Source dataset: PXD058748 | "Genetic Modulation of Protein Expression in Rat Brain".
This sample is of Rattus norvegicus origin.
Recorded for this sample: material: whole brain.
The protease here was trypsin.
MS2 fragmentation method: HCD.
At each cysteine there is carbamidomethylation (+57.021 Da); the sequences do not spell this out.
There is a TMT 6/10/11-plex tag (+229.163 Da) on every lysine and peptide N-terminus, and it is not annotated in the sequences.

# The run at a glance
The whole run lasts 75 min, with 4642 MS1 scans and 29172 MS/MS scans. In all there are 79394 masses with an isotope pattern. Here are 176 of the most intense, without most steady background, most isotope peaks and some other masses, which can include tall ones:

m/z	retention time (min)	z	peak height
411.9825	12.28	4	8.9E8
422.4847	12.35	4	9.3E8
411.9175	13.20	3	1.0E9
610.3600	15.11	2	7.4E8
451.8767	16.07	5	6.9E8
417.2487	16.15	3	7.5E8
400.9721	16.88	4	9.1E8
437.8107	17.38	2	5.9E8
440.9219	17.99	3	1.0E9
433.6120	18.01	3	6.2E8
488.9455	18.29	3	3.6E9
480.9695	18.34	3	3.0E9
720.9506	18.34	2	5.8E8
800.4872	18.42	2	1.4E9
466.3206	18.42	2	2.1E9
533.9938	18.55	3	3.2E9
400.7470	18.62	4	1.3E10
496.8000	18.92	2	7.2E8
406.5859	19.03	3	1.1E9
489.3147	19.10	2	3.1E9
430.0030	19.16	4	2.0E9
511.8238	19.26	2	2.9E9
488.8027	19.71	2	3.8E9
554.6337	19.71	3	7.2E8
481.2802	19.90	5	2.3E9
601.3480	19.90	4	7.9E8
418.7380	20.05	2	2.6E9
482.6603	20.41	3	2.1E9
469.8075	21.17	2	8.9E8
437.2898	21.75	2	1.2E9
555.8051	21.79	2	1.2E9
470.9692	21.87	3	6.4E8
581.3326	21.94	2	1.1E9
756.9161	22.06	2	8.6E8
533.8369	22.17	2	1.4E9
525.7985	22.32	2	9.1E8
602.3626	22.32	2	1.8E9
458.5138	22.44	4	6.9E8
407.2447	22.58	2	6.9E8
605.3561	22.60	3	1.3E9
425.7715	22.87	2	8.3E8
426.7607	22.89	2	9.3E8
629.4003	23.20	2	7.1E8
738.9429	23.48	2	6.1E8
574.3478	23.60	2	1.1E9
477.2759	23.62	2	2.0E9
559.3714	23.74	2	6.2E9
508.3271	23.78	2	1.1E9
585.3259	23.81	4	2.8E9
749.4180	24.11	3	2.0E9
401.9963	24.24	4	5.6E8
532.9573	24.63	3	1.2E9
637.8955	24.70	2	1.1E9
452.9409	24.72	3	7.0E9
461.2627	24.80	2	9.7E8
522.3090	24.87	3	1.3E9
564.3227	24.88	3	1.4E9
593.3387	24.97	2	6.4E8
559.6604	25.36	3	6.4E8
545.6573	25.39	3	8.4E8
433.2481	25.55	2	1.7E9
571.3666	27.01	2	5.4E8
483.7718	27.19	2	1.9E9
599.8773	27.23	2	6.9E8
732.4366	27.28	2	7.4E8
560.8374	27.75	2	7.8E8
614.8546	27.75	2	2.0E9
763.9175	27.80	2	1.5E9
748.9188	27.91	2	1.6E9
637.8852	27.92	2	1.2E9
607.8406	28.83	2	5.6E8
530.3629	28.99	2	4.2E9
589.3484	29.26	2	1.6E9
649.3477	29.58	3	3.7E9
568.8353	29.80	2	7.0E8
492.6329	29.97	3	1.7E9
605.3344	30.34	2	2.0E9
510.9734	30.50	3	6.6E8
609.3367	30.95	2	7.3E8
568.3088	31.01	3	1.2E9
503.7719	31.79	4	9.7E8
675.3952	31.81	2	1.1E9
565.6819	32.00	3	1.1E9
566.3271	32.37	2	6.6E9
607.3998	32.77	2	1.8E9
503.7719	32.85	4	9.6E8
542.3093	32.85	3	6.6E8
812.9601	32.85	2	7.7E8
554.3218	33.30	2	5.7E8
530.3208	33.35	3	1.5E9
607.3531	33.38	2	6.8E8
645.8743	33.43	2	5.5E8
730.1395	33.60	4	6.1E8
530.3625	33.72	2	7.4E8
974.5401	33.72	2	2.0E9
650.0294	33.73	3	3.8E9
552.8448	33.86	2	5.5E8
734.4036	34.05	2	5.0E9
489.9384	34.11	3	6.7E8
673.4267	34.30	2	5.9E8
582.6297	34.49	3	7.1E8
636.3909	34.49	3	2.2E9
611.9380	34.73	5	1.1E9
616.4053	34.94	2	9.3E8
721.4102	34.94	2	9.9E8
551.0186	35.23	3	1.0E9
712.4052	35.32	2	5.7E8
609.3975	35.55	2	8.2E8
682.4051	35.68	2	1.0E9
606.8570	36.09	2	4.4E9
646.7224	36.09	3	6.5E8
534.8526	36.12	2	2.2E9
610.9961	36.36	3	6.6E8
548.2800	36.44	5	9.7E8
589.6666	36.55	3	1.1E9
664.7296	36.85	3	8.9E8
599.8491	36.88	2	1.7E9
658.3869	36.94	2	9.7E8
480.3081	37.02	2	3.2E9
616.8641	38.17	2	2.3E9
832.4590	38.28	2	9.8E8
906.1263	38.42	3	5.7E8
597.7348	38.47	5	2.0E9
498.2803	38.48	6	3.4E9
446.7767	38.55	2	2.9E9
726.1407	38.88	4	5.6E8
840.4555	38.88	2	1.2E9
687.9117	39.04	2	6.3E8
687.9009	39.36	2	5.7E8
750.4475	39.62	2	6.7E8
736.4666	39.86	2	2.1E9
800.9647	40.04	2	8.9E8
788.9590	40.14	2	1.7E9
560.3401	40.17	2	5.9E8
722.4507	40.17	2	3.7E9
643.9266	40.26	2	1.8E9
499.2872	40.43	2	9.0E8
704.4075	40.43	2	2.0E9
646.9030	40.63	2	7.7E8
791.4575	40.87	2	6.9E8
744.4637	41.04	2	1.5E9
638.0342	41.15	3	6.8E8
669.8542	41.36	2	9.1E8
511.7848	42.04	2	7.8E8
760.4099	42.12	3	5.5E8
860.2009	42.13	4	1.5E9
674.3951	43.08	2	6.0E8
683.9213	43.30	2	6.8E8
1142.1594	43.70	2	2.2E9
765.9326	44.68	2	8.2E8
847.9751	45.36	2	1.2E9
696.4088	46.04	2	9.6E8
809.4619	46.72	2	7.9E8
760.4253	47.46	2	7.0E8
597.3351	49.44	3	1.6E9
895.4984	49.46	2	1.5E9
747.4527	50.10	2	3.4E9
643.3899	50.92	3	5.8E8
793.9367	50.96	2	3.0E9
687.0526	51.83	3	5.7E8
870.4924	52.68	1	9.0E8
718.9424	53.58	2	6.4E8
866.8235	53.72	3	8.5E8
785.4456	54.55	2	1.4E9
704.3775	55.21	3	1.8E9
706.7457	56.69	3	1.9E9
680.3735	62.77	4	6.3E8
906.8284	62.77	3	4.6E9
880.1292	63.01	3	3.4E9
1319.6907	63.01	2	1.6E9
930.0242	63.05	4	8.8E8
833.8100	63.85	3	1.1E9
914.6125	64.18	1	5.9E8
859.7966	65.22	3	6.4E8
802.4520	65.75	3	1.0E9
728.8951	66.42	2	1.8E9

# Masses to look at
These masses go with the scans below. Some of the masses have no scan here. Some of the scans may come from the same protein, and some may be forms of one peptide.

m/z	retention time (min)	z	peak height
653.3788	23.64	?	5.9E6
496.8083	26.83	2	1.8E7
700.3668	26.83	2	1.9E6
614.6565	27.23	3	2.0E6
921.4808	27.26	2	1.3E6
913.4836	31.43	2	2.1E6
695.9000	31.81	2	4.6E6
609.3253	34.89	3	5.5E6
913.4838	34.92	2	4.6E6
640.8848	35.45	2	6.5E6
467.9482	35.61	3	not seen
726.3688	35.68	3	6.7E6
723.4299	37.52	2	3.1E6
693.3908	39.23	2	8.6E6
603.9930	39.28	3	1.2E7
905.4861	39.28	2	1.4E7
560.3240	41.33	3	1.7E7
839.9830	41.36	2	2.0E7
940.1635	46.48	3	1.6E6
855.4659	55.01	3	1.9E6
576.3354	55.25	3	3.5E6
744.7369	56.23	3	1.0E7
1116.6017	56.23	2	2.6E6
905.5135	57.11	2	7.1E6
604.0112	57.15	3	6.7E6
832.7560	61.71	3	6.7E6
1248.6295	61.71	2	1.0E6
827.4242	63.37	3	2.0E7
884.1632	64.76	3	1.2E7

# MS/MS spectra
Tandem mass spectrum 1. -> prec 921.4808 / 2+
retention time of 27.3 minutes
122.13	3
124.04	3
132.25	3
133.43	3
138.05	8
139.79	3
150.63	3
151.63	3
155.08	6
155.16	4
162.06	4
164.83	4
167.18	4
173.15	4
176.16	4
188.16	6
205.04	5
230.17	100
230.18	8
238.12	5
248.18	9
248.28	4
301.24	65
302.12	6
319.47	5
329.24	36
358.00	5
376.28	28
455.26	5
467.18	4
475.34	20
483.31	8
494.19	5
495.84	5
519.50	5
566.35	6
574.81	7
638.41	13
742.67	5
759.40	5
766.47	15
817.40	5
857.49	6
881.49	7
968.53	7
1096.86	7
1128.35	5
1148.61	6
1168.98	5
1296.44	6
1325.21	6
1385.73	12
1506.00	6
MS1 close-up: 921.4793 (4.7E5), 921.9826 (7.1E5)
Peptide call: VPGM[Oxidation]PM[Oxidation]SDQYVK
Assignment confidence: 0.99
Next best: none
Protein: AP-3 complex subunit delta-1 (Ap3d1, F7F0K5)
Ion assignments:
230.17 cleaved tag
301.24 a1
329.24 b1
376.28 y1
475.34 y2
766.47 y4
638.41 y3
483.31 b3
968.53 y6
881.49 y5
1148.61 y8-CH4SO
302.12 int. PGM[Oxidation]
566.35 b4-CH4SO
494.19 int. SDQY

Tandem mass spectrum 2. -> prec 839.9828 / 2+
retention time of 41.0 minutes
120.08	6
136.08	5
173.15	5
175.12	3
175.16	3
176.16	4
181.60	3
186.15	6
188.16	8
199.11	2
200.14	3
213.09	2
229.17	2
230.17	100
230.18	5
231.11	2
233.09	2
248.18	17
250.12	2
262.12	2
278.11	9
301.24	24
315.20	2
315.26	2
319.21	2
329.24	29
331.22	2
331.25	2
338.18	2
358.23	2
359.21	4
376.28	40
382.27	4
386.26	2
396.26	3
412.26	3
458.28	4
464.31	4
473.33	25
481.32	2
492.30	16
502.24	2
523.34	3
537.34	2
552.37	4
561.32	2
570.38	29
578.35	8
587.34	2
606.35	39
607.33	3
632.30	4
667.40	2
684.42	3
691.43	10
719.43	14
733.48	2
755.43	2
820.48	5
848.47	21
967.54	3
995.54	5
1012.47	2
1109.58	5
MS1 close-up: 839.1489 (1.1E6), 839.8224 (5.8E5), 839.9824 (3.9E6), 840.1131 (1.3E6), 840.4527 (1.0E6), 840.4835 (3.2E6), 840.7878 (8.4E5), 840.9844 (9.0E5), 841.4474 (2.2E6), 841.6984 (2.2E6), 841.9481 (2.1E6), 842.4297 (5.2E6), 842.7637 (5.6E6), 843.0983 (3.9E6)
Peptide call: VYNIEFNPPK
Assignment confidence: 0.99
Next best: none
Protein: GTP:AMP phosphotransferase AK3, mitochondrial (Ak3, A0A8I6G902)
Ion assignments:
230.17 cleaved tag
376.28 y1
606.35 b3
570.38 y3
329.24 b1
473.33 y2
301.24 a1
848.47 b5
492.30 b2
719.43 b4
691.43 a4
278.11 int. YN
578.35 a3
120.08 Imm-F
1109.58 b7
136.08 Imm-Y
995.54 b6
820.48 a5
464.31 a2
552.37 y3-H2O
684.42 y4
967.54 a6
667.40 y4-NH3
250.12 int. YN-CO
262.12 int. FN

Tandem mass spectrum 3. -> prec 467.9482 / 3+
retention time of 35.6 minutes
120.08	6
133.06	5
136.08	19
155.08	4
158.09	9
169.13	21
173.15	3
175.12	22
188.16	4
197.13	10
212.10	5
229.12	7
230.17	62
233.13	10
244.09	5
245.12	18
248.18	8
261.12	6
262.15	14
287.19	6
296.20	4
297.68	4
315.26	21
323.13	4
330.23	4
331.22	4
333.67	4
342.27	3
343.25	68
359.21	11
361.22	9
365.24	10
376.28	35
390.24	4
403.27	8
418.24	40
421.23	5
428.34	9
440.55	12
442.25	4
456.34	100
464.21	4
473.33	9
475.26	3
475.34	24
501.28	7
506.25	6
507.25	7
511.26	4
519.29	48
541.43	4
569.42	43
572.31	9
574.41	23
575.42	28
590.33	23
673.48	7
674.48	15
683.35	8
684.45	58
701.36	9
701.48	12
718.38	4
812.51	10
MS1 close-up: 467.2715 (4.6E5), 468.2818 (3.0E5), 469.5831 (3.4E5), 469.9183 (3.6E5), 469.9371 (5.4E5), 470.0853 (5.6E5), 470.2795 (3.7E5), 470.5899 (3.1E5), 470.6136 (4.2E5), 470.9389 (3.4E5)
Peptide call: ILLDQATGVSR
Assignment confidence: 0.99
Next best: none
Protein: ELAV-like protein (Elavl3, A0A8I6ATM0)
Ion assignments:
456.34 b2
343.25 b1
230.17 cleaved tag
684.45 b4
519.29 y5
569.42 b3
418.24 y4
590.33 y6
175.12 y1
315.26 a1
245.12 y2-NH3
262.15 y2
812.51 b5
701.36 y7-NH3
361.22 y3
158.09 y1-NH3
428.34 a2
572.31 y6-H2O
229.12 int. LD
501.28 y5-H2O
244.09 int. DQ
718.38 y7
541.43 a3

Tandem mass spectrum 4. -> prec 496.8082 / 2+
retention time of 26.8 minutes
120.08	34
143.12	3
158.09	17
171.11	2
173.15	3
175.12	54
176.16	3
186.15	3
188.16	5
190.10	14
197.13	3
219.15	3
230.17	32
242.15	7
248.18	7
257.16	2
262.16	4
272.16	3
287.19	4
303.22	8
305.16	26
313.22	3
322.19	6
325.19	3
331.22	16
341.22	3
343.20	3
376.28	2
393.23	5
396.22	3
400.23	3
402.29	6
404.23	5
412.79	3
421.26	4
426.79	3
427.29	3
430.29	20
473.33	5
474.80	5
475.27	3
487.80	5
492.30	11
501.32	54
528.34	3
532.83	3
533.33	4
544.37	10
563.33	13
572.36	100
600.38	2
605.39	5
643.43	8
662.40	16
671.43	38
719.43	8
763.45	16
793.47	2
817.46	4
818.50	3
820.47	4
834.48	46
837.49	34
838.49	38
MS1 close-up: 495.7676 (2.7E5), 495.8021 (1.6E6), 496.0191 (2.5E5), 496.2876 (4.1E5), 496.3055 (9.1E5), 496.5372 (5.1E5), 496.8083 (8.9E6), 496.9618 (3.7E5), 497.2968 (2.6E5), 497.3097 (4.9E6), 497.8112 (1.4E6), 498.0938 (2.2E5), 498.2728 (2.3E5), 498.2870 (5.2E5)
Peptide call: ISAAVFR
Assignment confidence: 0.40
Next best: ISAVAFR, 0.35
Ion assignments under the best match:
572.36 b4
175.12 y1
501.32 b3
671.43 b5
120.08 Imm-F
230.17 cleaved tag
305.16 y2-NH3
430.29 b2
158.09 y1-NH3
563.33 y5
544.37 a4
643.43 a5
242.15 int. AAV
322.19 y2
402.29 a2
404.23 y3-NH3
487.80 precursor-H2O++
473.33 a3
421.26 y3
475.27 y4-NH3
818.50 b6
143.12 int. AV-CO
171.11 int. AV

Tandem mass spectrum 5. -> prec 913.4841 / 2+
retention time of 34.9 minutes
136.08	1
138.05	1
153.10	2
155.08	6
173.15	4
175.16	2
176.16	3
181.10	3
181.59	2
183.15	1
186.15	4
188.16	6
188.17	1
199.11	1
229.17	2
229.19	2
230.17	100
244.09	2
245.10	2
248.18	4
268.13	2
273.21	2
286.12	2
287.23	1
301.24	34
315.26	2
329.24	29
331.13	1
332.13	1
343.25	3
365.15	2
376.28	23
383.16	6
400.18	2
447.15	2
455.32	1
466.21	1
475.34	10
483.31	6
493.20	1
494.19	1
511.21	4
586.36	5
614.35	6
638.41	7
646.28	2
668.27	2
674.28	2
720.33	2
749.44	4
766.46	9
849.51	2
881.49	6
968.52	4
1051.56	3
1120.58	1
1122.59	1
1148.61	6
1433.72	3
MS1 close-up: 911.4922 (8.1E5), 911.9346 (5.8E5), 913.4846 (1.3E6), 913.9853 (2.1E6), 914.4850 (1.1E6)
Compared with scan 1, this peptide measures about 15.99 Da lighter. Recurring here: scan 1's b1, b3, y1, y2, y3, y4, y5 and y6.
Peptide call: VPGMPM[Oxidation]SDQYVK
Assignment confidence: 0.95
Next best: none
Protein: AP-3 complex subunit delta-1 (Ap3d1, F7F0K5)
Ion assignments:
230.17 cleaved tag
301.24 a1
329.24 b1
376.28 y1
475.34 y2
766.46 y4
638.41 y3
483.31 b3
1148.61 y8-CH4SO
614.35 b4
155.08 int. PG
881.49 y5
586.36 a4
749.44 y4-NH3
968.52 y6
1433.72 y11-CH4SO
1051.56 y7-CH4SO
245.10 int. PM[Oxidation]
286.12 int. PGM
447.15 int. PM[Oxidation]SD
244.09 int. DQ
136.08 Imm-Y
332.13 int. PM[Oxidation]S
331.13 int. SDQ
494.19 int. SDQY
455.32 a3

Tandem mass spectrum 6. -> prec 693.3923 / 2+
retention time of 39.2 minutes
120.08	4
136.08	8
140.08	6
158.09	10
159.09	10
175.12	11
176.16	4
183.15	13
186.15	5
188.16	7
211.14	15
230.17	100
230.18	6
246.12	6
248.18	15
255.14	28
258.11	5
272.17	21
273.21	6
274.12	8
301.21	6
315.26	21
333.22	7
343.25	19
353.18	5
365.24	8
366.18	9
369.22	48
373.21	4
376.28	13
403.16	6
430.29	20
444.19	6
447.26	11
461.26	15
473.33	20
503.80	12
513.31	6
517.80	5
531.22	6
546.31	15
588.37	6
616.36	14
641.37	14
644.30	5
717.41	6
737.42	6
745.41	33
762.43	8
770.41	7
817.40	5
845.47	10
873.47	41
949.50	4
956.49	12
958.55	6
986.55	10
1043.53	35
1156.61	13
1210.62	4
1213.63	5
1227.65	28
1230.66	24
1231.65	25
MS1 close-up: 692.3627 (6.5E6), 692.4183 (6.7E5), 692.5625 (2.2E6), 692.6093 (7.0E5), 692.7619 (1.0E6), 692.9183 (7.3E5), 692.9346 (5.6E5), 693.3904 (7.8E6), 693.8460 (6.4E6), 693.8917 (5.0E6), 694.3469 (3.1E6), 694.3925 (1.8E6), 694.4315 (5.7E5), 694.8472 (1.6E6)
Peptide call: LSWEQLQPR
Assignment confidence: 0.99
Next best: none
Protein: Fucose kinase (Fcsk, A0ABK0LNN2)
Ion assignments:
230.17 cleaved tag
873.47 b5
1043.53 y8
745.41 b4
255.14 y2-NH3
272.17 y2
315.26 a1
430.29 b2
343.25 b1
616.36 b3
641.37 y5
956.49 y7
175.12 y1
158.09 y1-NH3
845.47 a5
159.09 Imm-W
986.55 b6
770.41 y6
444.19 int. WEQ
403.16 int. SWE
958.55 a6
513.31 y4
717.41 a4
531.22 int. SWEQ
588.37 a3

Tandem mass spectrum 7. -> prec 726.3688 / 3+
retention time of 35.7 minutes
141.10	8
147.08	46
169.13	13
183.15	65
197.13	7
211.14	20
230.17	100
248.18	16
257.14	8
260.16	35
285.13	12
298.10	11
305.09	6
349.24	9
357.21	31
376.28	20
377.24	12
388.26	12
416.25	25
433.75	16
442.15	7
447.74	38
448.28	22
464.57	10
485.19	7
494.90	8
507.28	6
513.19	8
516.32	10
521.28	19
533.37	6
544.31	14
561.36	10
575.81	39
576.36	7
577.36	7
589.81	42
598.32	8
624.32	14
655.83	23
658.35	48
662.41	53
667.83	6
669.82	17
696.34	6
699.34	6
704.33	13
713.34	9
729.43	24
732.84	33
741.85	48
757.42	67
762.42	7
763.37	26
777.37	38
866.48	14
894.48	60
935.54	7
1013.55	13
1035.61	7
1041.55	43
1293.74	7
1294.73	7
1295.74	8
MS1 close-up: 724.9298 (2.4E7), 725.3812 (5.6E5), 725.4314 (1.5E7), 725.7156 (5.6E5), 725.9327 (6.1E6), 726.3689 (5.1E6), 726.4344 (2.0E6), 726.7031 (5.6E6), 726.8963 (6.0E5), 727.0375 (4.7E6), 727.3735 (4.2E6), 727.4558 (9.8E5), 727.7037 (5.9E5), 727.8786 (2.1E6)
Peptide call: WQNVHFHCSGAPVAPLQ
Assignment confidence: 0.99
Next best: none
Protein: Calcium/calmodulin-dependent protein kinase type II subunit beta (Camk2b, P08413)
Ion assignments:
230.17 cleaved tag
757.42 b4
183.15 int. PL-CO
894.48 b5
658.35 b3
741.85 b10++
147.08 y1
1041.55 b6
589.81 b7++
777.37 b11++
447.74 b5++
260.16 y2
732.84 b10-H2O++
357.21 y3
416.25 b1
729.43 a4
211.14 int. PL
521.28 b6++
669.82 b8++
866.48 a5
544.31 b2
1013.55 a6
169.13 int. PV-CO
704.33 b9-H2O++
285.13 int. HF
388.26 a1
298.10 int. HC
713.34 b9++
257.14 int. HF-CO
442.15 int. HCSG
197.13 int. PV
305.09 int. CSG

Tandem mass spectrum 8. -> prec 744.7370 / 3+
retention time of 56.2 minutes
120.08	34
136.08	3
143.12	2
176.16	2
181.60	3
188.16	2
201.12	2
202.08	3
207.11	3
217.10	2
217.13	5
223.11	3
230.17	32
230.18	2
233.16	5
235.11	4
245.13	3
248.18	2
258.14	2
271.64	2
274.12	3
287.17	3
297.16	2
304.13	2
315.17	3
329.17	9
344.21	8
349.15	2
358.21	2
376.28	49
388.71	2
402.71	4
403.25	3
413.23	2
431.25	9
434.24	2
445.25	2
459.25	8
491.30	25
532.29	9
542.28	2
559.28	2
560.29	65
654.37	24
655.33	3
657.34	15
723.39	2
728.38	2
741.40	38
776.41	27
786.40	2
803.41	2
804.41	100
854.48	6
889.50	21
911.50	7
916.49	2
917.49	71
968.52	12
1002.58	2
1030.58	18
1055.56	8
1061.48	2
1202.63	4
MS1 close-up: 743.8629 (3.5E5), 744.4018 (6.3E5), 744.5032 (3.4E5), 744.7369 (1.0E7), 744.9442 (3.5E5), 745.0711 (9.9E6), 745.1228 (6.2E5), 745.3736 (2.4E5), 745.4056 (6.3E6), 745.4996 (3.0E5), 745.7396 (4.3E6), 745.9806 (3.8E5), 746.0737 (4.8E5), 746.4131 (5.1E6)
Peptide call: NSEPFIIFSGGLSYDK
Assignment confidence: 0.99
Next best: none
Protein: Syntaxin binding protein 5L (Stxbp5l, A0ABK0LEH5)
Ion assignments:
804.41 b5
917.49 b6
560.29 b3
376.28 y1
741.40 y4
120.08 Imm-F
230.17 cleaved tag
776.41 a5
491.30 y2
654.37 y3
889.50 a6
1030.58 b7
657.34 b4
968.52 y7
532.29 a3
431.25 b2
1055.56 y8
344.21 b1
911.50 y6
854.48 y5
217.13 int. PF-CO
1202.63 y9
235.11 int. FS
202.08 int. SGG
403.25 a2
245.13 int. PF
136.08 Imm-Y
315.17 int. SGGL
207.11 int. FS-CO
542.28 b3-H2O
349.15 int. FSGG
358.21 int. PFI
723.39 y4-H2O
786.40 b5-H2O
258.14 int. GLS
413.23 b2-H2O
201.12 int. LS
1002.58 a7
217.10 int. FS-H2O

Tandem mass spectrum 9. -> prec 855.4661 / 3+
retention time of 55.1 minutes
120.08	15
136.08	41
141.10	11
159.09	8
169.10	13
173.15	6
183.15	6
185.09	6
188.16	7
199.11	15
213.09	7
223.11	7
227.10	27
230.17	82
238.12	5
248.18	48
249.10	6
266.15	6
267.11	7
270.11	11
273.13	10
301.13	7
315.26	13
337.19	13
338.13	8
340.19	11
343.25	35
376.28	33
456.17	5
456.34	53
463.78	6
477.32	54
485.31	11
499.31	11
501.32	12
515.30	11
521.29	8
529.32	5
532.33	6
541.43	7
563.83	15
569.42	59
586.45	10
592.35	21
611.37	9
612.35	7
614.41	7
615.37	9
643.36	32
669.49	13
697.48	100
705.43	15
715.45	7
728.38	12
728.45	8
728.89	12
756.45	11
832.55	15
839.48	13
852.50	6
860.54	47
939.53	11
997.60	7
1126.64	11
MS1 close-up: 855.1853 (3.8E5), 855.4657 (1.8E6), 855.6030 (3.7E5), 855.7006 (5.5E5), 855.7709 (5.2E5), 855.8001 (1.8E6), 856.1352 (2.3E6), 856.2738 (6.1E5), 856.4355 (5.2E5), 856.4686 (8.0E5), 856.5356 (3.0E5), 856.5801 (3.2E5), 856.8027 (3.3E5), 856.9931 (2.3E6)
Peptide call: LLIQYHEPELCSFLDTK
Assignment confidence: 0.99
Next best: none
Protein: TBC1 domain family member 23 (Tbc1d23, D4AAH9)
Ion assignments:
697.48 b4
230.17 cleaved tag
569.42 b3
477.32 y2
456.34 b2
860.54 b5
136.08 Imm-Y
343.25 b1
376.28 y1
227.10 int. EP
592.35 y3
563.83 b7++
199.11 int. EP-CO
705.43 y4
832.55 a5
120.08 Imm-F
669.49 a4
315.26 a1
499.31 b6++
939.53 y6
340.19 int. PEL
1126.64 b7
273.13 int. YH-CO
997.60 b6
301.13 int. YH
612.35 b8++
541.43 a3
267.11 int. HE
249.10 int. HE-H2O
852.50 y5

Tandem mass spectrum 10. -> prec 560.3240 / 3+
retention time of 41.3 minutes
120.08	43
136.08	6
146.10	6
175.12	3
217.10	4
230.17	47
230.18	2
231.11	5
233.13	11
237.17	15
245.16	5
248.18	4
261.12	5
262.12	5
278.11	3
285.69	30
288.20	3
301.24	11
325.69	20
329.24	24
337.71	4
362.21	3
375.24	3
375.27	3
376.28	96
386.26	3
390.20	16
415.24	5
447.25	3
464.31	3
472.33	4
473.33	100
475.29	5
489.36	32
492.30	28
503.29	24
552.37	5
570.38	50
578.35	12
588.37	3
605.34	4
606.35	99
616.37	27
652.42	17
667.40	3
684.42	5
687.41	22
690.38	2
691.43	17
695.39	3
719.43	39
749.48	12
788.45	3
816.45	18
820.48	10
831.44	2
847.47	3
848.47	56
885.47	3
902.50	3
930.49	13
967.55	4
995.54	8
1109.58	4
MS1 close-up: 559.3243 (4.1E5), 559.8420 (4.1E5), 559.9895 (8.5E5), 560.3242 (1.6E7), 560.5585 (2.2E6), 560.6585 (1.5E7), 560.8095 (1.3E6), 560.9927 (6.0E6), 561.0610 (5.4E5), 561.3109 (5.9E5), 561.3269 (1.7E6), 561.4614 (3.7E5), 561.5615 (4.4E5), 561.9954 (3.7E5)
Same neutral mass as scan 2, at another charge and at about the same time. Shared peaks include scan 2's b4, b5, b6, b7, y1, y2, y3 and y4.
Peptide call: VYNIEFNPPK
Assignment confidence: 0.99
Next best: none
Protein: GTP:AMP phosphotransferase AK3, mitochondrial (Ak3, A0A8I6G902)
Ion assignments:
473.33 y2
606.35 b3
376.28 y1
848.47 b5
570.38 y3
230.17 cleaved tag
120.08 Imm-F
719.43 b4
285.69 y3++
492.30 b2
329.24 b1
691.43 a4
390.20 int. IEF
237.17 y2++
578.35 a3
301.24 a1
820.48 a5
995.54 b6
136.08 Imm-Y
684.42 y4
552.37 y3-H2O
262.12 int. FN
1109.58 b7
967.55 a6
667.40 y4-NH3
464.31 a2
278.11 int. YN
831.44 b5-NH3

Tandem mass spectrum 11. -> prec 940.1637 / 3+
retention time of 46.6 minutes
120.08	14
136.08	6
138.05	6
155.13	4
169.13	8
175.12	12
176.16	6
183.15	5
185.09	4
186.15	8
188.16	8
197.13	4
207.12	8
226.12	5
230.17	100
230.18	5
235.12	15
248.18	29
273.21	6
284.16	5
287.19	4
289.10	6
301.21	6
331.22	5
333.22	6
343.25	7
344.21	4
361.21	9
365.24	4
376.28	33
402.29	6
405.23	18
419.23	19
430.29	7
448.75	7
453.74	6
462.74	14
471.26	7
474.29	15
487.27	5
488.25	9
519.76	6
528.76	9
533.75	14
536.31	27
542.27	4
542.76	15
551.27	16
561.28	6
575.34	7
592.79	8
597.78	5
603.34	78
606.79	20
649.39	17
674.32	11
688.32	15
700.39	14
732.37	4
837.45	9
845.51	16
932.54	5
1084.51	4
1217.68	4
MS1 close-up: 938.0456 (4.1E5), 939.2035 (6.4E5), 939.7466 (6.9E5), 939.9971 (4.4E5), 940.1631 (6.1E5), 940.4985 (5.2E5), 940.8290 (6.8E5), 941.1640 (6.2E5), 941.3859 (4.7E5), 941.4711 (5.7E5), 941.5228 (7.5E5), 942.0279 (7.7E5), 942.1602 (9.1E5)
Peptide call: MLEPHSCQYILGVESPVICK
Assignment confidence: 0.99
Next best: none
Protein: Endoplasmic reticulum lectin (Erlec1, A6JQD3)
Ion assignments:
230.17 cleaved tag
603.34 b3
376.28 y1
536.31 y2
606.79 b8++
419.23 b5++
649.39 y3
845.51 y5
235.12 int. PH
542.76 b7++
688.32 b9++
474.29 b2
533.75 b7-H2O++
700.39 b4
462.74 b6++
361.21 b1
837.45 b5
207.12 int. PH-CO
169.13 int. PV-CO
575.34 a3
333.22 a1
453.74 b6-H2O++
136.08 Imm-Y
289.10 int. CQ
932.54 y6
597.78 b8-H2O++
284.16 int. SPV
185.09 int. SP
1217.68 y9
197.13 int. PV
1084.51 b7

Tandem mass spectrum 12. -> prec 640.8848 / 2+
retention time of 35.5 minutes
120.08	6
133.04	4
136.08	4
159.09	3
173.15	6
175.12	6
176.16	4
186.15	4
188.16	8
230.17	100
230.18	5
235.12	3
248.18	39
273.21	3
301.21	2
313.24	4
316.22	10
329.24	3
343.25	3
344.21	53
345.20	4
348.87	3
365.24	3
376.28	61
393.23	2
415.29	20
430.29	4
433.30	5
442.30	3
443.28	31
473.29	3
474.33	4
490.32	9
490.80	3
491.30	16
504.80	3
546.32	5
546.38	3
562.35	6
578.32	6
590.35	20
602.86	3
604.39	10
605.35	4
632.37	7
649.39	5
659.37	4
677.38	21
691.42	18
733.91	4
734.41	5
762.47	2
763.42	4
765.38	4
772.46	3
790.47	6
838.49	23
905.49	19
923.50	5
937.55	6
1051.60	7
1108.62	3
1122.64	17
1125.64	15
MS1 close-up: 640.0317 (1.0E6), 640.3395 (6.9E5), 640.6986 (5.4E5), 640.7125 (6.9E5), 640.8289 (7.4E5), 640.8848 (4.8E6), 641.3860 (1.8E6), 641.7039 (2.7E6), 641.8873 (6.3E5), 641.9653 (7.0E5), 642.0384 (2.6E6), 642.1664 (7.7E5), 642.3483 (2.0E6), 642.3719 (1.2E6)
Peptide call: NVFSIDK
Assignment confidence: 0.99
Next best: none
Protein: Cadherin-15 (Cdh15, Q75NI5)
Ion assignments:
230.17 cleaved tag
376.28 y1
344.21 b1
443.28 b2
838.49 y5
677.38 b4
415.29 a2
590.35 b3
905.49 b6
691.42 y4
491.30 y2
604.39 y3
316.22 a1
632.37 precursor-NH3++
120.08 Imm-F
937.55 y6
562.35 a3
790.47 b5
649.39 a4
659.37 b4-H2O
772.46 b5-H2O
473.29 y2-H2O
762.47 a5

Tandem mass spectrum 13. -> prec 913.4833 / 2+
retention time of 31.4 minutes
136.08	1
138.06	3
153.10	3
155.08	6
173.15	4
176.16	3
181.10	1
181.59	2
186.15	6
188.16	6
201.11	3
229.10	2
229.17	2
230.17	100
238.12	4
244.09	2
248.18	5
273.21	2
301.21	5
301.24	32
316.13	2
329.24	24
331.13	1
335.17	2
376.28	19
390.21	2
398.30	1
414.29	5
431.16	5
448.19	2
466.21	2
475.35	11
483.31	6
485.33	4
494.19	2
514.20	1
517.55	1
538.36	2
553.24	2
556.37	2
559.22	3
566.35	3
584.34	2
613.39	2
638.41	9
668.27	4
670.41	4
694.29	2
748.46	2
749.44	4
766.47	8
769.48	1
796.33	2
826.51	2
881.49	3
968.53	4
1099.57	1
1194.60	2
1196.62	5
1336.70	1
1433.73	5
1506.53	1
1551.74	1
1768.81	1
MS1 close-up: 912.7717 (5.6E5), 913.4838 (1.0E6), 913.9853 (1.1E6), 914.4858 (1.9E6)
The same precursor as scan 5, but 3 min earlier. A modification may sit on another residue here, which would move the fragments between the two sites. The peaks in common include scan 5's b1, b3, y1, y2, y3, y4, y5 and y6.
Peptide call: VPGM[Oxidation]PMSDQYVK
Assignment confidence: 0.99
Next best: none
Protein: AP-3 complex subunit delta-1 (Ap3d1, F7F0K5)
Ion assignments:
230.17 cleaved tag
301.24 a1
329.24 b1
376.28 y1
475.35 y2
638.41 y3
766.47 y4
483.31 b3
431.16 int. PMSD
1196.62 y8
1433.73 y11-CH4SO
749.44 y4-NH3
968.53 y6
566.35 b4-CH4SO
559.22 int. PMSDQ
881.49 y5
494.19 int. SDQY
316.13 int. PMS
748.46 y4-H2O
331.13 int. SDQ
136.08 Imm-Y
1099.57 y7
398.30 a2

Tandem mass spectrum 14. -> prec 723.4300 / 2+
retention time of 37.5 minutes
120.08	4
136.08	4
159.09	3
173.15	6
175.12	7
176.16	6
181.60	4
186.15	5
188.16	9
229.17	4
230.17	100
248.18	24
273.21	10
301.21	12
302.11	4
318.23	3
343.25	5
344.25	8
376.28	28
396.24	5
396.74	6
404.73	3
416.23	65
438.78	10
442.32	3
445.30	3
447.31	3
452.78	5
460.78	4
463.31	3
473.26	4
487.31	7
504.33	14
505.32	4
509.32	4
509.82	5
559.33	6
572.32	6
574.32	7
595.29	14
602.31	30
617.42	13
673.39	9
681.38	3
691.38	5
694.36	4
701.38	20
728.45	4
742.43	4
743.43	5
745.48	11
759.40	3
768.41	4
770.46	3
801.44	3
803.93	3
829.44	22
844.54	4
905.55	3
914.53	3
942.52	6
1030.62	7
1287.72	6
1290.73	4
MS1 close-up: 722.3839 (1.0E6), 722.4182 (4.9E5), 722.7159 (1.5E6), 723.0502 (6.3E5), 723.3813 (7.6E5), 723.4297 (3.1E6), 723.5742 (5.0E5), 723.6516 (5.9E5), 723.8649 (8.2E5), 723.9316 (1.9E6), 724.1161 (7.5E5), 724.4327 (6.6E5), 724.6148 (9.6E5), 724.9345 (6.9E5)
Peptide call: ADGLWGLQK
Assignment confidence: 0.75
Next best: none
Protein: Solute carrier family 25 member 34 (Slc25a34, Q5XIF9), if the peptide is right
Ion assignments:
230.17 cleaved tag
416.23 b2
376.28 y1
829.44 b6
504.33 y2
617.42 y3
301.21 b1
273.21 a1
1030.62 y7
487.31 y6++
942.52 b7
473.26 b3
914.53 a7
159.09 Imm-W
801.44 a6

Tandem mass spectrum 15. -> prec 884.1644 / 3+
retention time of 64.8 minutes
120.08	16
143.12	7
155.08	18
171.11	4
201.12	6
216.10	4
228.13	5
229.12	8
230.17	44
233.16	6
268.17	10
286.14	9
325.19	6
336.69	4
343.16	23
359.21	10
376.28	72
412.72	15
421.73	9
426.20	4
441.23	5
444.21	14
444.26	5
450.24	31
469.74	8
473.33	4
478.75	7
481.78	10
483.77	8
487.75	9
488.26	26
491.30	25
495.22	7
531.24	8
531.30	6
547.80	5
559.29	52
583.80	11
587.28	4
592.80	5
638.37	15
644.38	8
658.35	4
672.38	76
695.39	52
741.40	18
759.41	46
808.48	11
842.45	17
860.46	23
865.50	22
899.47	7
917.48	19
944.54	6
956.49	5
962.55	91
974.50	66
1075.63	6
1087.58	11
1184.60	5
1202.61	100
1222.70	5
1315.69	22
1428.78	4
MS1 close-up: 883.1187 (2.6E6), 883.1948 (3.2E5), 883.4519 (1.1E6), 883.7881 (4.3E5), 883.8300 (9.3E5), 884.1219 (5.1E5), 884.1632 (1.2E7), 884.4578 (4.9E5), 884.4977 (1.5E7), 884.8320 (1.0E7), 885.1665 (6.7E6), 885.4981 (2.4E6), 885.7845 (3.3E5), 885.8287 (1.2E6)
Peptide call: EEALSTGGLDLIFLPGLGFDK
Assignment confidence: 0.99
Next best: none
Protein: 5-formyltetrahydrofolate cyclo-ligase (Mthfs, A0ABK0LXC0)
Ion assignments:
1202.61 b10
962.55 y7
672.38 b4
376.28 y1
974.50 b8
695.39 y4
559.29 b3
759.41 b5
230.17 cleaved tag
488.26 b2
491.30 y2
860.46 b6
343.16 int. GGLD
865.50 y6
1315.69 b11
917.48 b7
155.08 int. PG
741.40 b5-H2O
842.45 b6-H2O
120.08 Imm-F
638.37 y3
1087.58 b9
808.48 y5
359.21 b1
268.17 int. LPG
481.78 y7++
286.14 int. GLD
229.12 int. LD
644.38 a4
143.12 int. GL-CO
899.47 b7-H2O
201.12 int. LS
1075.63 y8
531.30 a3
944.54 y7-H2O
325.19 int. PGLG
1222.70 y9
1184.60 b10-H2O
956.49 b8-H2O
228.13 int. GGL
587.28 int. PGLGFD
1428.78 b12
216.10 int. TGG
171.11 int. GL

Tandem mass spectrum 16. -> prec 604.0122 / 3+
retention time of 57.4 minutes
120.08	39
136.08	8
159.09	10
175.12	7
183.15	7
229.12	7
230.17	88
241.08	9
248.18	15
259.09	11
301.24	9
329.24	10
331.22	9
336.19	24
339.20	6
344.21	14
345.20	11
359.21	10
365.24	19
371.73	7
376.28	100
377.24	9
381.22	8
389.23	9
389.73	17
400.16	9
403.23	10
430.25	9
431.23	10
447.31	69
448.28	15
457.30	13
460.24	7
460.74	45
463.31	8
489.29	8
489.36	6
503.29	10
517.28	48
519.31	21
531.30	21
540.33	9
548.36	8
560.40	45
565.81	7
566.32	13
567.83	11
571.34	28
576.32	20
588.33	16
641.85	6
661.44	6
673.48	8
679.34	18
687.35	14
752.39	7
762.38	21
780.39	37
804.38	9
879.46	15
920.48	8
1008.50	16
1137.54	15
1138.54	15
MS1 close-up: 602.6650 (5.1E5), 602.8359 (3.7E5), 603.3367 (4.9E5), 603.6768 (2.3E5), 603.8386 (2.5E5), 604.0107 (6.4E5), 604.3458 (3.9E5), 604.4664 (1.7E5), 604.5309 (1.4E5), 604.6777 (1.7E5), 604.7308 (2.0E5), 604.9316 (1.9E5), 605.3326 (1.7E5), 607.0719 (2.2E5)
Peptide call: FAACTVEEILAK
Assignment confidence: 0.99
Next best: none
Protein: Tankyrase 1 binding protein 1 (Tnks1bp1, D3ZF26)
Ion assignments:
376.28 y1
230.17 cleaved tag
447.31 y2
560.40 y3
120.08 Imm-F
780.39 b5
519.31 b3
762.38 b5-H2O
679.34 b4
1008.50 b7
1138.54 b8 isotope
448.28 b2
879.46 b6
1137.54 b8
377.24 b1
673.48 y4
752.39 a5

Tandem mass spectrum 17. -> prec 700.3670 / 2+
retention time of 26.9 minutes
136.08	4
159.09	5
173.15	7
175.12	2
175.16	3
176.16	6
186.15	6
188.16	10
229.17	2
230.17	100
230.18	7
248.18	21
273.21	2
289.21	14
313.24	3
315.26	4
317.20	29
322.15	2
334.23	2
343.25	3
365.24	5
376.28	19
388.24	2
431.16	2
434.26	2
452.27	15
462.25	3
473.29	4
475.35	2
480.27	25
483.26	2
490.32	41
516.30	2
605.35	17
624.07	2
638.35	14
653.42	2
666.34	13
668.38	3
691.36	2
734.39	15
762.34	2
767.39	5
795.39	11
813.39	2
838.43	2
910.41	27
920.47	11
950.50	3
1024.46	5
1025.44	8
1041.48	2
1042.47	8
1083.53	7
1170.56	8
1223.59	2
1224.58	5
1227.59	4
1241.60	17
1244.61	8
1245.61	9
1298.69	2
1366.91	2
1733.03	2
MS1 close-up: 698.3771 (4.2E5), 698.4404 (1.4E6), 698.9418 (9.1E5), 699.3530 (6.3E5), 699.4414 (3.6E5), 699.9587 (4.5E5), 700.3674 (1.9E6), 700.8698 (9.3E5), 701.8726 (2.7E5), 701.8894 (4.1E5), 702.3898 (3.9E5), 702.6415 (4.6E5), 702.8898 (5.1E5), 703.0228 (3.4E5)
Peptide call: SYWEDNK
Assignment confidence: 0.99
Next best: none
Protein: Carboxypeptidase E (Cpe, P15087)
Ion assignments:
230.17 cleaved tag
490.32 y2
317.20 b1
910.41 b5
480.27 b2
376.28 y1
605.35 y3
452.27 a2
734.39 y4
289.21 a1
638.35 a3
666.34 b3
795.39 b4
920.47 y5
1083.53 y6
159.09 Imm-W
767.39 a4
1024.46 b6
473.29 y2-NH3
136.08 Imm-Y
462.25 b2-H2O
431.16 int. WED
691.36 precursor-H2O++

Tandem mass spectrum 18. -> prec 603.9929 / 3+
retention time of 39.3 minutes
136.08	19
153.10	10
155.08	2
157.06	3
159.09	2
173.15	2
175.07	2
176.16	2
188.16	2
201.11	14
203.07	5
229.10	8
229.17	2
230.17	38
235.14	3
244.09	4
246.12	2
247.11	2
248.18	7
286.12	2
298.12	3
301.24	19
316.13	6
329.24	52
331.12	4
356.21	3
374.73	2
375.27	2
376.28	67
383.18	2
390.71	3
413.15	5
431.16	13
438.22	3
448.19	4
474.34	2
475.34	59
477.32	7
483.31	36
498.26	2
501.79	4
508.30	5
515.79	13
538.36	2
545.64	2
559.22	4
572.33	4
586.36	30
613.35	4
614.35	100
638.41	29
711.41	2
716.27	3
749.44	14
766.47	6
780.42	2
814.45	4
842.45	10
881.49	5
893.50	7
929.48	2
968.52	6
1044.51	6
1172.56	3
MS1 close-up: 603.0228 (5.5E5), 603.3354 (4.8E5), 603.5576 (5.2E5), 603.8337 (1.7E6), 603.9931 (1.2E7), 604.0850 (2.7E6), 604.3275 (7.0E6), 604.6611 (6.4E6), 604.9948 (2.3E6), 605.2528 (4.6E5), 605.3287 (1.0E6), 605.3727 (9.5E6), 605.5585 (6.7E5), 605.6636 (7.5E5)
Relative to scan 13, this peptide measures about 16.00 Da lighter. Recurring here: scan 13's b1, b3, y1, y2, y3, y4, y5 and y6.
Peptide call: VPGMPMSDQYVK
Assignment confidence: 0.99
Next best: none
Protein: AP-3 complex subunit delta-1 (Ap3d1, F7F0K5)
Ion assignments:
614.35 b4
376.28 y1
475.34 y2
329.24 b1
230.17 cleaved tag
483.31 b3
586.36 a4
638.41 y3
301.24 a1
136.08 Imm-Y
201.11 int. MP-CO
749.44 y4-NH3
431.16 int. PMSD
842.45 b6
229.10 int. MP
968.52 y6
316.13 int. PMS
766.47 y4
1044.51 b8
203.07 int. SD
881.49 y5
814.45 a6
559.22 int. PMSDQ
244.09 int. DQ
331.12 int. SDQ
1172.56 b9
298.12 int. PMS-H2O
929.48 b7
155.08 int. PG
711.41 b5
175.07 int. SD-CO
383.18 int. PGMP
286.12 int. PGM

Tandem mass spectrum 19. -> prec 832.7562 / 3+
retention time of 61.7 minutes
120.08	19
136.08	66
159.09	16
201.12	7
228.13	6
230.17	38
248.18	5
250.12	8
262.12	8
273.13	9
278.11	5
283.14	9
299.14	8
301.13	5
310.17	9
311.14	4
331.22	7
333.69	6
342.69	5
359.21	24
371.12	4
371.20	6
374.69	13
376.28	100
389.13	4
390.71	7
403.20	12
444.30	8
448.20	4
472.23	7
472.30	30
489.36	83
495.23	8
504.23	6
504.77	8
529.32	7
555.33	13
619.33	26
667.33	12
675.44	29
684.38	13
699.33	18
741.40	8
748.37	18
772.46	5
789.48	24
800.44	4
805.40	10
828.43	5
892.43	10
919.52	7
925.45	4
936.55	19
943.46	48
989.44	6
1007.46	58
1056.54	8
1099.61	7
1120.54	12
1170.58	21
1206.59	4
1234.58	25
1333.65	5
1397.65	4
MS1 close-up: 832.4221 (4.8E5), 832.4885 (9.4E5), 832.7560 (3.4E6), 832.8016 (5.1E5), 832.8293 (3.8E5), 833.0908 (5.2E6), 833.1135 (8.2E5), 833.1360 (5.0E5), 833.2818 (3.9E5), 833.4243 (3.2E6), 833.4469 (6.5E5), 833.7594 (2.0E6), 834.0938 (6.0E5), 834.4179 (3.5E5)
Peptide call: ELM[Oxidation]EGSDLNYYFNWIK
Assignment confidence: 0.99
Next best: none
Protein: V-type proton ATPase subunit H (Atp6v1h, A0A8I5ZWI2)
Ion assignments:
376.28 y1
489.36 y2
136.08 Imm-Y
1007.46 b7
943.46 b7-CH4SO
230.17 cleaved tag
472.30 b2
675.44 y3
619.33 b3
1234.58 b9
789.48 y4
359.21 b1
1170.58 b9-CH4SO
120.08 Imm-F
936.55 y5
748.37 b4
159.09 Imm-W
555.33 b3-CH4SO
684.38 b4-CH4SO
1120.54 b8
892.43 b6
805.40 b5
283.14 int. YF-CO
273.13 int. NW-CO
741.40 b5-CH4SO
1056.54 b8-CH4SO
250.12 int. NY-CO
444.30 a2
262.12 int. FN
331.22 a1
919.52 y5-NH3
1099.61 y6
228.13 int. LN
989.44 b7-H2O
772.46 y4-NH3
278.11 int. NY
1333.65 b10-CH4SO
828.43 b6-CH4SO
301.13 int. NW
1397.65 b10
389.13 int. EGSD
311.14 int. YF
1206.59 a9
448.20 int. FNW

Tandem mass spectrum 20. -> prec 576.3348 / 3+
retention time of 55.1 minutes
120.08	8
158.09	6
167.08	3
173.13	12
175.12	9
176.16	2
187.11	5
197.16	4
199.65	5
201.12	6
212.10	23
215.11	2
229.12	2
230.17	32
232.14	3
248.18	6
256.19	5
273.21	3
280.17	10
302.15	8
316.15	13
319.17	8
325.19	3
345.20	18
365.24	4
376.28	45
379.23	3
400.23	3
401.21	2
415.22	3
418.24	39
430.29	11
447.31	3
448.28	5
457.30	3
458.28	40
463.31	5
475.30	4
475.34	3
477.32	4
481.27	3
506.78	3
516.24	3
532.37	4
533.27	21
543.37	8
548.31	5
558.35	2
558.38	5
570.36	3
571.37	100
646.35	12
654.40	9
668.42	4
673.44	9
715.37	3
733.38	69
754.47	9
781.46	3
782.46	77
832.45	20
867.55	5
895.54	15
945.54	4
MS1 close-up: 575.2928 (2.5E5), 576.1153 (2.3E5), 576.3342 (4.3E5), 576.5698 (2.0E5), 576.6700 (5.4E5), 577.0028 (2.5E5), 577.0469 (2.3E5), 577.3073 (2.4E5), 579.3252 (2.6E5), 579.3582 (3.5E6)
Peptide call: DILPNLVSLDVSGR
Assignment confidence: 0.99
Next best: none
Protein: Zyg-11 family member B, cell cycle regulator (Zyg11b, F1M8P2)
Ion assignments:
571.37 b3
782.46 b5
733.38 y7
458.28 b2
418.24 y4
230.17 cleaved tag
212.10 int. PN
533.27 y5
832.45 y8
345.20 b1
895.54 b6
316.15 int. SLD
646.35 y6
173.13 int. SL-CO
430.29 a2
754.47 a5
175.12 y1
302.15 y3-NH3
543.37 a3
319.17 y3
158.09 y1-NH3
201.12 int. SL
867.55 a6
187.11 int. VS
668.42 b4
945.54 y9
325.19 int. LPN
415.22 int. VSLD
715.37 y7-H2O
232.14 y2
516.24 y5-NH3
400.23 y4-H2O
215.11 y2-NH3
229.12 int. LD
401.21 y4-NH3

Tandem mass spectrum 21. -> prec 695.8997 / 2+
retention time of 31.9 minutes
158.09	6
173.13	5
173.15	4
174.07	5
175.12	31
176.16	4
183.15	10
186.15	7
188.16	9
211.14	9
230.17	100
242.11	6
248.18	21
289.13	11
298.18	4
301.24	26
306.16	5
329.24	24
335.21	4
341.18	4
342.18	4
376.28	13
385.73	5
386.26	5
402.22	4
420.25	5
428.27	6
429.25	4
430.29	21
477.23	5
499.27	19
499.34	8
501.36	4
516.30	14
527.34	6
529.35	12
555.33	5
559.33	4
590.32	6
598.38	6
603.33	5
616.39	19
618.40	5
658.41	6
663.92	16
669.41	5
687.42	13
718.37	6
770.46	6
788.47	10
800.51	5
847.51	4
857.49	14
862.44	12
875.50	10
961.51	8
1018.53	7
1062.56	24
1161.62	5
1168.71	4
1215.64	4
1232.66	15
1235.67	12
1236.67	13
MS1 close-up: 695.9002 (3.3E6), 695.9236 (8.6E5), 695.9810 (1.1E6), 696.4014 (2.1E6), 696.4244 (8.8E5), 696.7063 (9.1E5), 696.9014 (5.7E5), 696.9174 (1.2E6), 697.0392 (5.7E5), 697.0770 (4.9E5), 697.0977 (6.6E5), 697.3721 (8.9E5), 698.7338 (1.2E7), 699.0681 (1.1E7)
Peptide call: VTVSATSPLMR
Assignment confidence: 0.99
Next best: none
Protein: Zinc finger RNA binding protein 2 (Zfr2, A0A8I5Y1D0)
Ion assignments:
230.17 cleaved tag
175.12 y1
301.24 a1
1062.56 y10
329.24 b1
430.29 b2
616.39 b4
499.27 y4-NH3
516.30 y4
857.49 b7-H2O
687.42 b5
862.44 y8
529.35 b3
289.13 y2-NH3
788.47 b6
183.15 int. PL-CO
875.50 b7
211.14 int. PL
961.51 y9
158.09 y1-NH3
598.38 b4-H2O
770.46 b6-H2O
669.41 b5-H2O
603.33 y5
306.16 y2
342.18 int. PLM
402.22 y3-NH3
298.18 int. SPL
501.36 a3
847.51 a7

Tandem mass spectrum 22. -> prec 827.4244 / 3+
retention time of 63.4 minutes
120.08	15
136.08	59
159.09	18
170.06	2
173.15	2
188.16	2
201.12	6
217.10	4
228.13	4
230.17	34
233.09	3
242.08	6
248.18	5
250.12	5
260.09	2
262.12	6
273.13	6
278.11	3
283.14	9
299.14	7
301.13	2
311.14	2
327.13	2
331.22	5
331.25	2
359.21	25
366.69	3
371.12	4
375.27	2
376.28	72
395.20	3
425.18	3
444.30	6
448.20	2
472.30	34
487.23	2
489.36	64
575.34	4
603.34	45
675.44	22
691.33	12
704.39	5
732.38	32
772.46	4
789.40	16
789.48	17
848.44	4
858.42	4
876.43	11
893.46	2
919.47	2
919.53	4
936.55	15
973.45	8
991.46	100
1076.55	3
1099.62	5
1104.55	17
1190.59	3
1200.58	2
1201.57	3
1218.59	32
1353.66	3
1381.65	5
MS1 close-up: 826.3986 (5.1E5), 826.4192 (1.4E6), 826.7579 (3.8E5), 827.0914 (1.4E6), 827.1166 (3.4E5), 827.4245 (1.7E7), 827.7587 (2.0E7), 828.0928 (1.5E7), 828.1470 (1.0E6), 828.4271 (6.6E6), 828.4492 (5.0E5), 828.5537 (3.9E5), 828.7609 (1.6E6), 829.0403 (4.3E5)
Compared with scan 19, the neutral mass is about 16.00 Da lighter. Recurring here: scan 19's b1, b2, y1, y2, y3, y4, y5 and y6. Moved by the same mass: scan 19's b3 to 603.34, b4 to 732.38, b5 to 789.40, b6 to 876.43, b7 to 991.46.
Peptide call: ELMEGSDLNYYFNWIK
Assignment confidence: 0.99
Next best: none
Protein: V-type proton ATPase subunit H (Atp6v1h, A0A8I5ZWI2)
Ion assignments:
991.46 b7
376.28 y1
489.36 y2
136.08 Imm-Y
603.34 b3
230.17 cleaved tag
472.30 b2
732.38 b4
1218.59 b9
359.21 b1
675.44 y3
159.09 Imm-W
789.48 y4
1104.55 b8
789.40 b5
120.08 Imm-F
936.55 y5
876.43 b6
283.14 int. YF-CO
973.45 b7-H2O
299.14 int. YY-CO
262.12 int. FN
242.08 int. GSD-H2O
273.13 int. NW-CO
444.30 a2
331.22 a1
250.12 int. NY-CO
704.39 a4
1099.62 y6
1381.65 b10
848.44 a6
772.46 y4-NH3
919.53 y5-NH3
575.34 a3
228.13 int. LN
858.42 b6-H2O
1353.66 a10
1190.59 a9
1201.57 b9-NH3
278.11 int. NY
425.18 int. YFN
1076.55 a8
260.09 int. GSD
1200.58 b9-H2O
448.20 int. FNW
311.14 int. YF
301.13 int. NW
327.13 int. YY

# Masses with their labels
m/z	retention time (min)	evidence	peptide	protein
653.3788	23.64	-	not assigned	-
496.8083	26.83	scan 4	ISAAVFR (only a guess)	-
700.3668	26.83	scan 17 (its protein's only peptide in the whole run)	SYWEDNK	Cpe (rests on one peptide)
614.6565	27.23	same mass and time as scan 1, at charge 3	VPGM[Oxidation]PM[Oxidation]SDQYVK	Ap3d1
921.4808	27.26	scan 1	VPGM[Oxidation]PM[Oxidation]SDQYVK	Ap3d1
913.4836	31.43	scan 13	VPGM[Oxidation]PMSDQYVK	Ap3d1
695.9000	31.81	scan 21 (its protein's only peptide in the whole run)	VTVSATSPLMR	Zfr2 (rests on one peptide)
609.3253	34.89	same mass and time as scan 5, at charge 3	VPGMPM[Oxidation]SDQYVK	Ap3d1
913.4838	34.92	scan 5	VPGMPM[Oxidation]SDQYVK	Ap3d1
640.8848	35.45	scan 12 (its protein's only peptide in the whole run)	NVFSIDK	Cdh15 (rests on one peptide)
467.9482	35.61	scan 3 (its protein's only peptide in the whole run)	ILLDQATGVSR	Elavl3 (rests on one peptide)
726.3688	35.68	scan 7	WQNVHFHCSGAPVAPLQ	Camk2b
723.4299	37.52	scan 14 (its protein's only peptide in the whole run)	ADGLWGLQK (uncertain)	Slc25a34, if the peptide is right (rests on one peptide)
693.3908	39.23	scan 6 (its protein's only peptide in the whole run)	LSWEQLQPR	Fcsk (rests on one peptide)
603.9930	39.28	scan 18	VPGMPMSDQYVK	Ap3d1
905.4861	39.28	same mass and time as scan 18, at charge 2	VPGMPMSDQYVK	Ap3d1
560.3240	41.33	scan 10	VYNIEFNPPK	Ak3
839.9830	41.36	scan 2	VYNIEFNPPK	Ak3
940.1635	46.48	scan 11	MLEPHSCQYILGVESPVICK	Erlec1
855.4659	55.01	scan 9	LLIQYHEPELCSFLDTK	Tbc1d23
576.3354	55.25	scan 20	DILPNLVSLDVSGR	Zyg11b
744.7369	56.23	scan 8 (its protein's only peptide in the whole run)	NSEPFIIFSGGLSYDK	Stxbp5l (rests on one peptide)
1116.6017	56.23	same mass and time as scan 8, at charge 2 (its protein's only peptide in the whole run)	NSEPFIIFSGGLSYDK	Stxbp5l (rests on one peptide)
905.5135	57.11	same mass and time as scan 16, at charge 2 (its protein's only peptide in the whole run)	FAACTVEEILAK	Tnks1bp1 (rests on one peptide)
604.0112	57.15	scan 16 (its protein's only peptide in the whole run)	FAACTVEEILAK	Tnks1bp1 (rests on one peptide)
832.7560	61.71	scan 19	ELM[Oxidation]EGSDLNYYFNWIK	Atp6v1h
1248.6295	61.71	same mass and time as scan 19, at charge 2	ELM[Oxidation]EGSDLNYYFNWIK	Atp6v1h
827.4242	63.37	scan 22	ELMEGSDLNYYFNWIK	Atp6v1h
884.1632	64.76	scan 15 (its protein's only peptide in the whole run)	EEALSTGGLDLIFLPGLGFDK	Mthfs (rests on one peptide)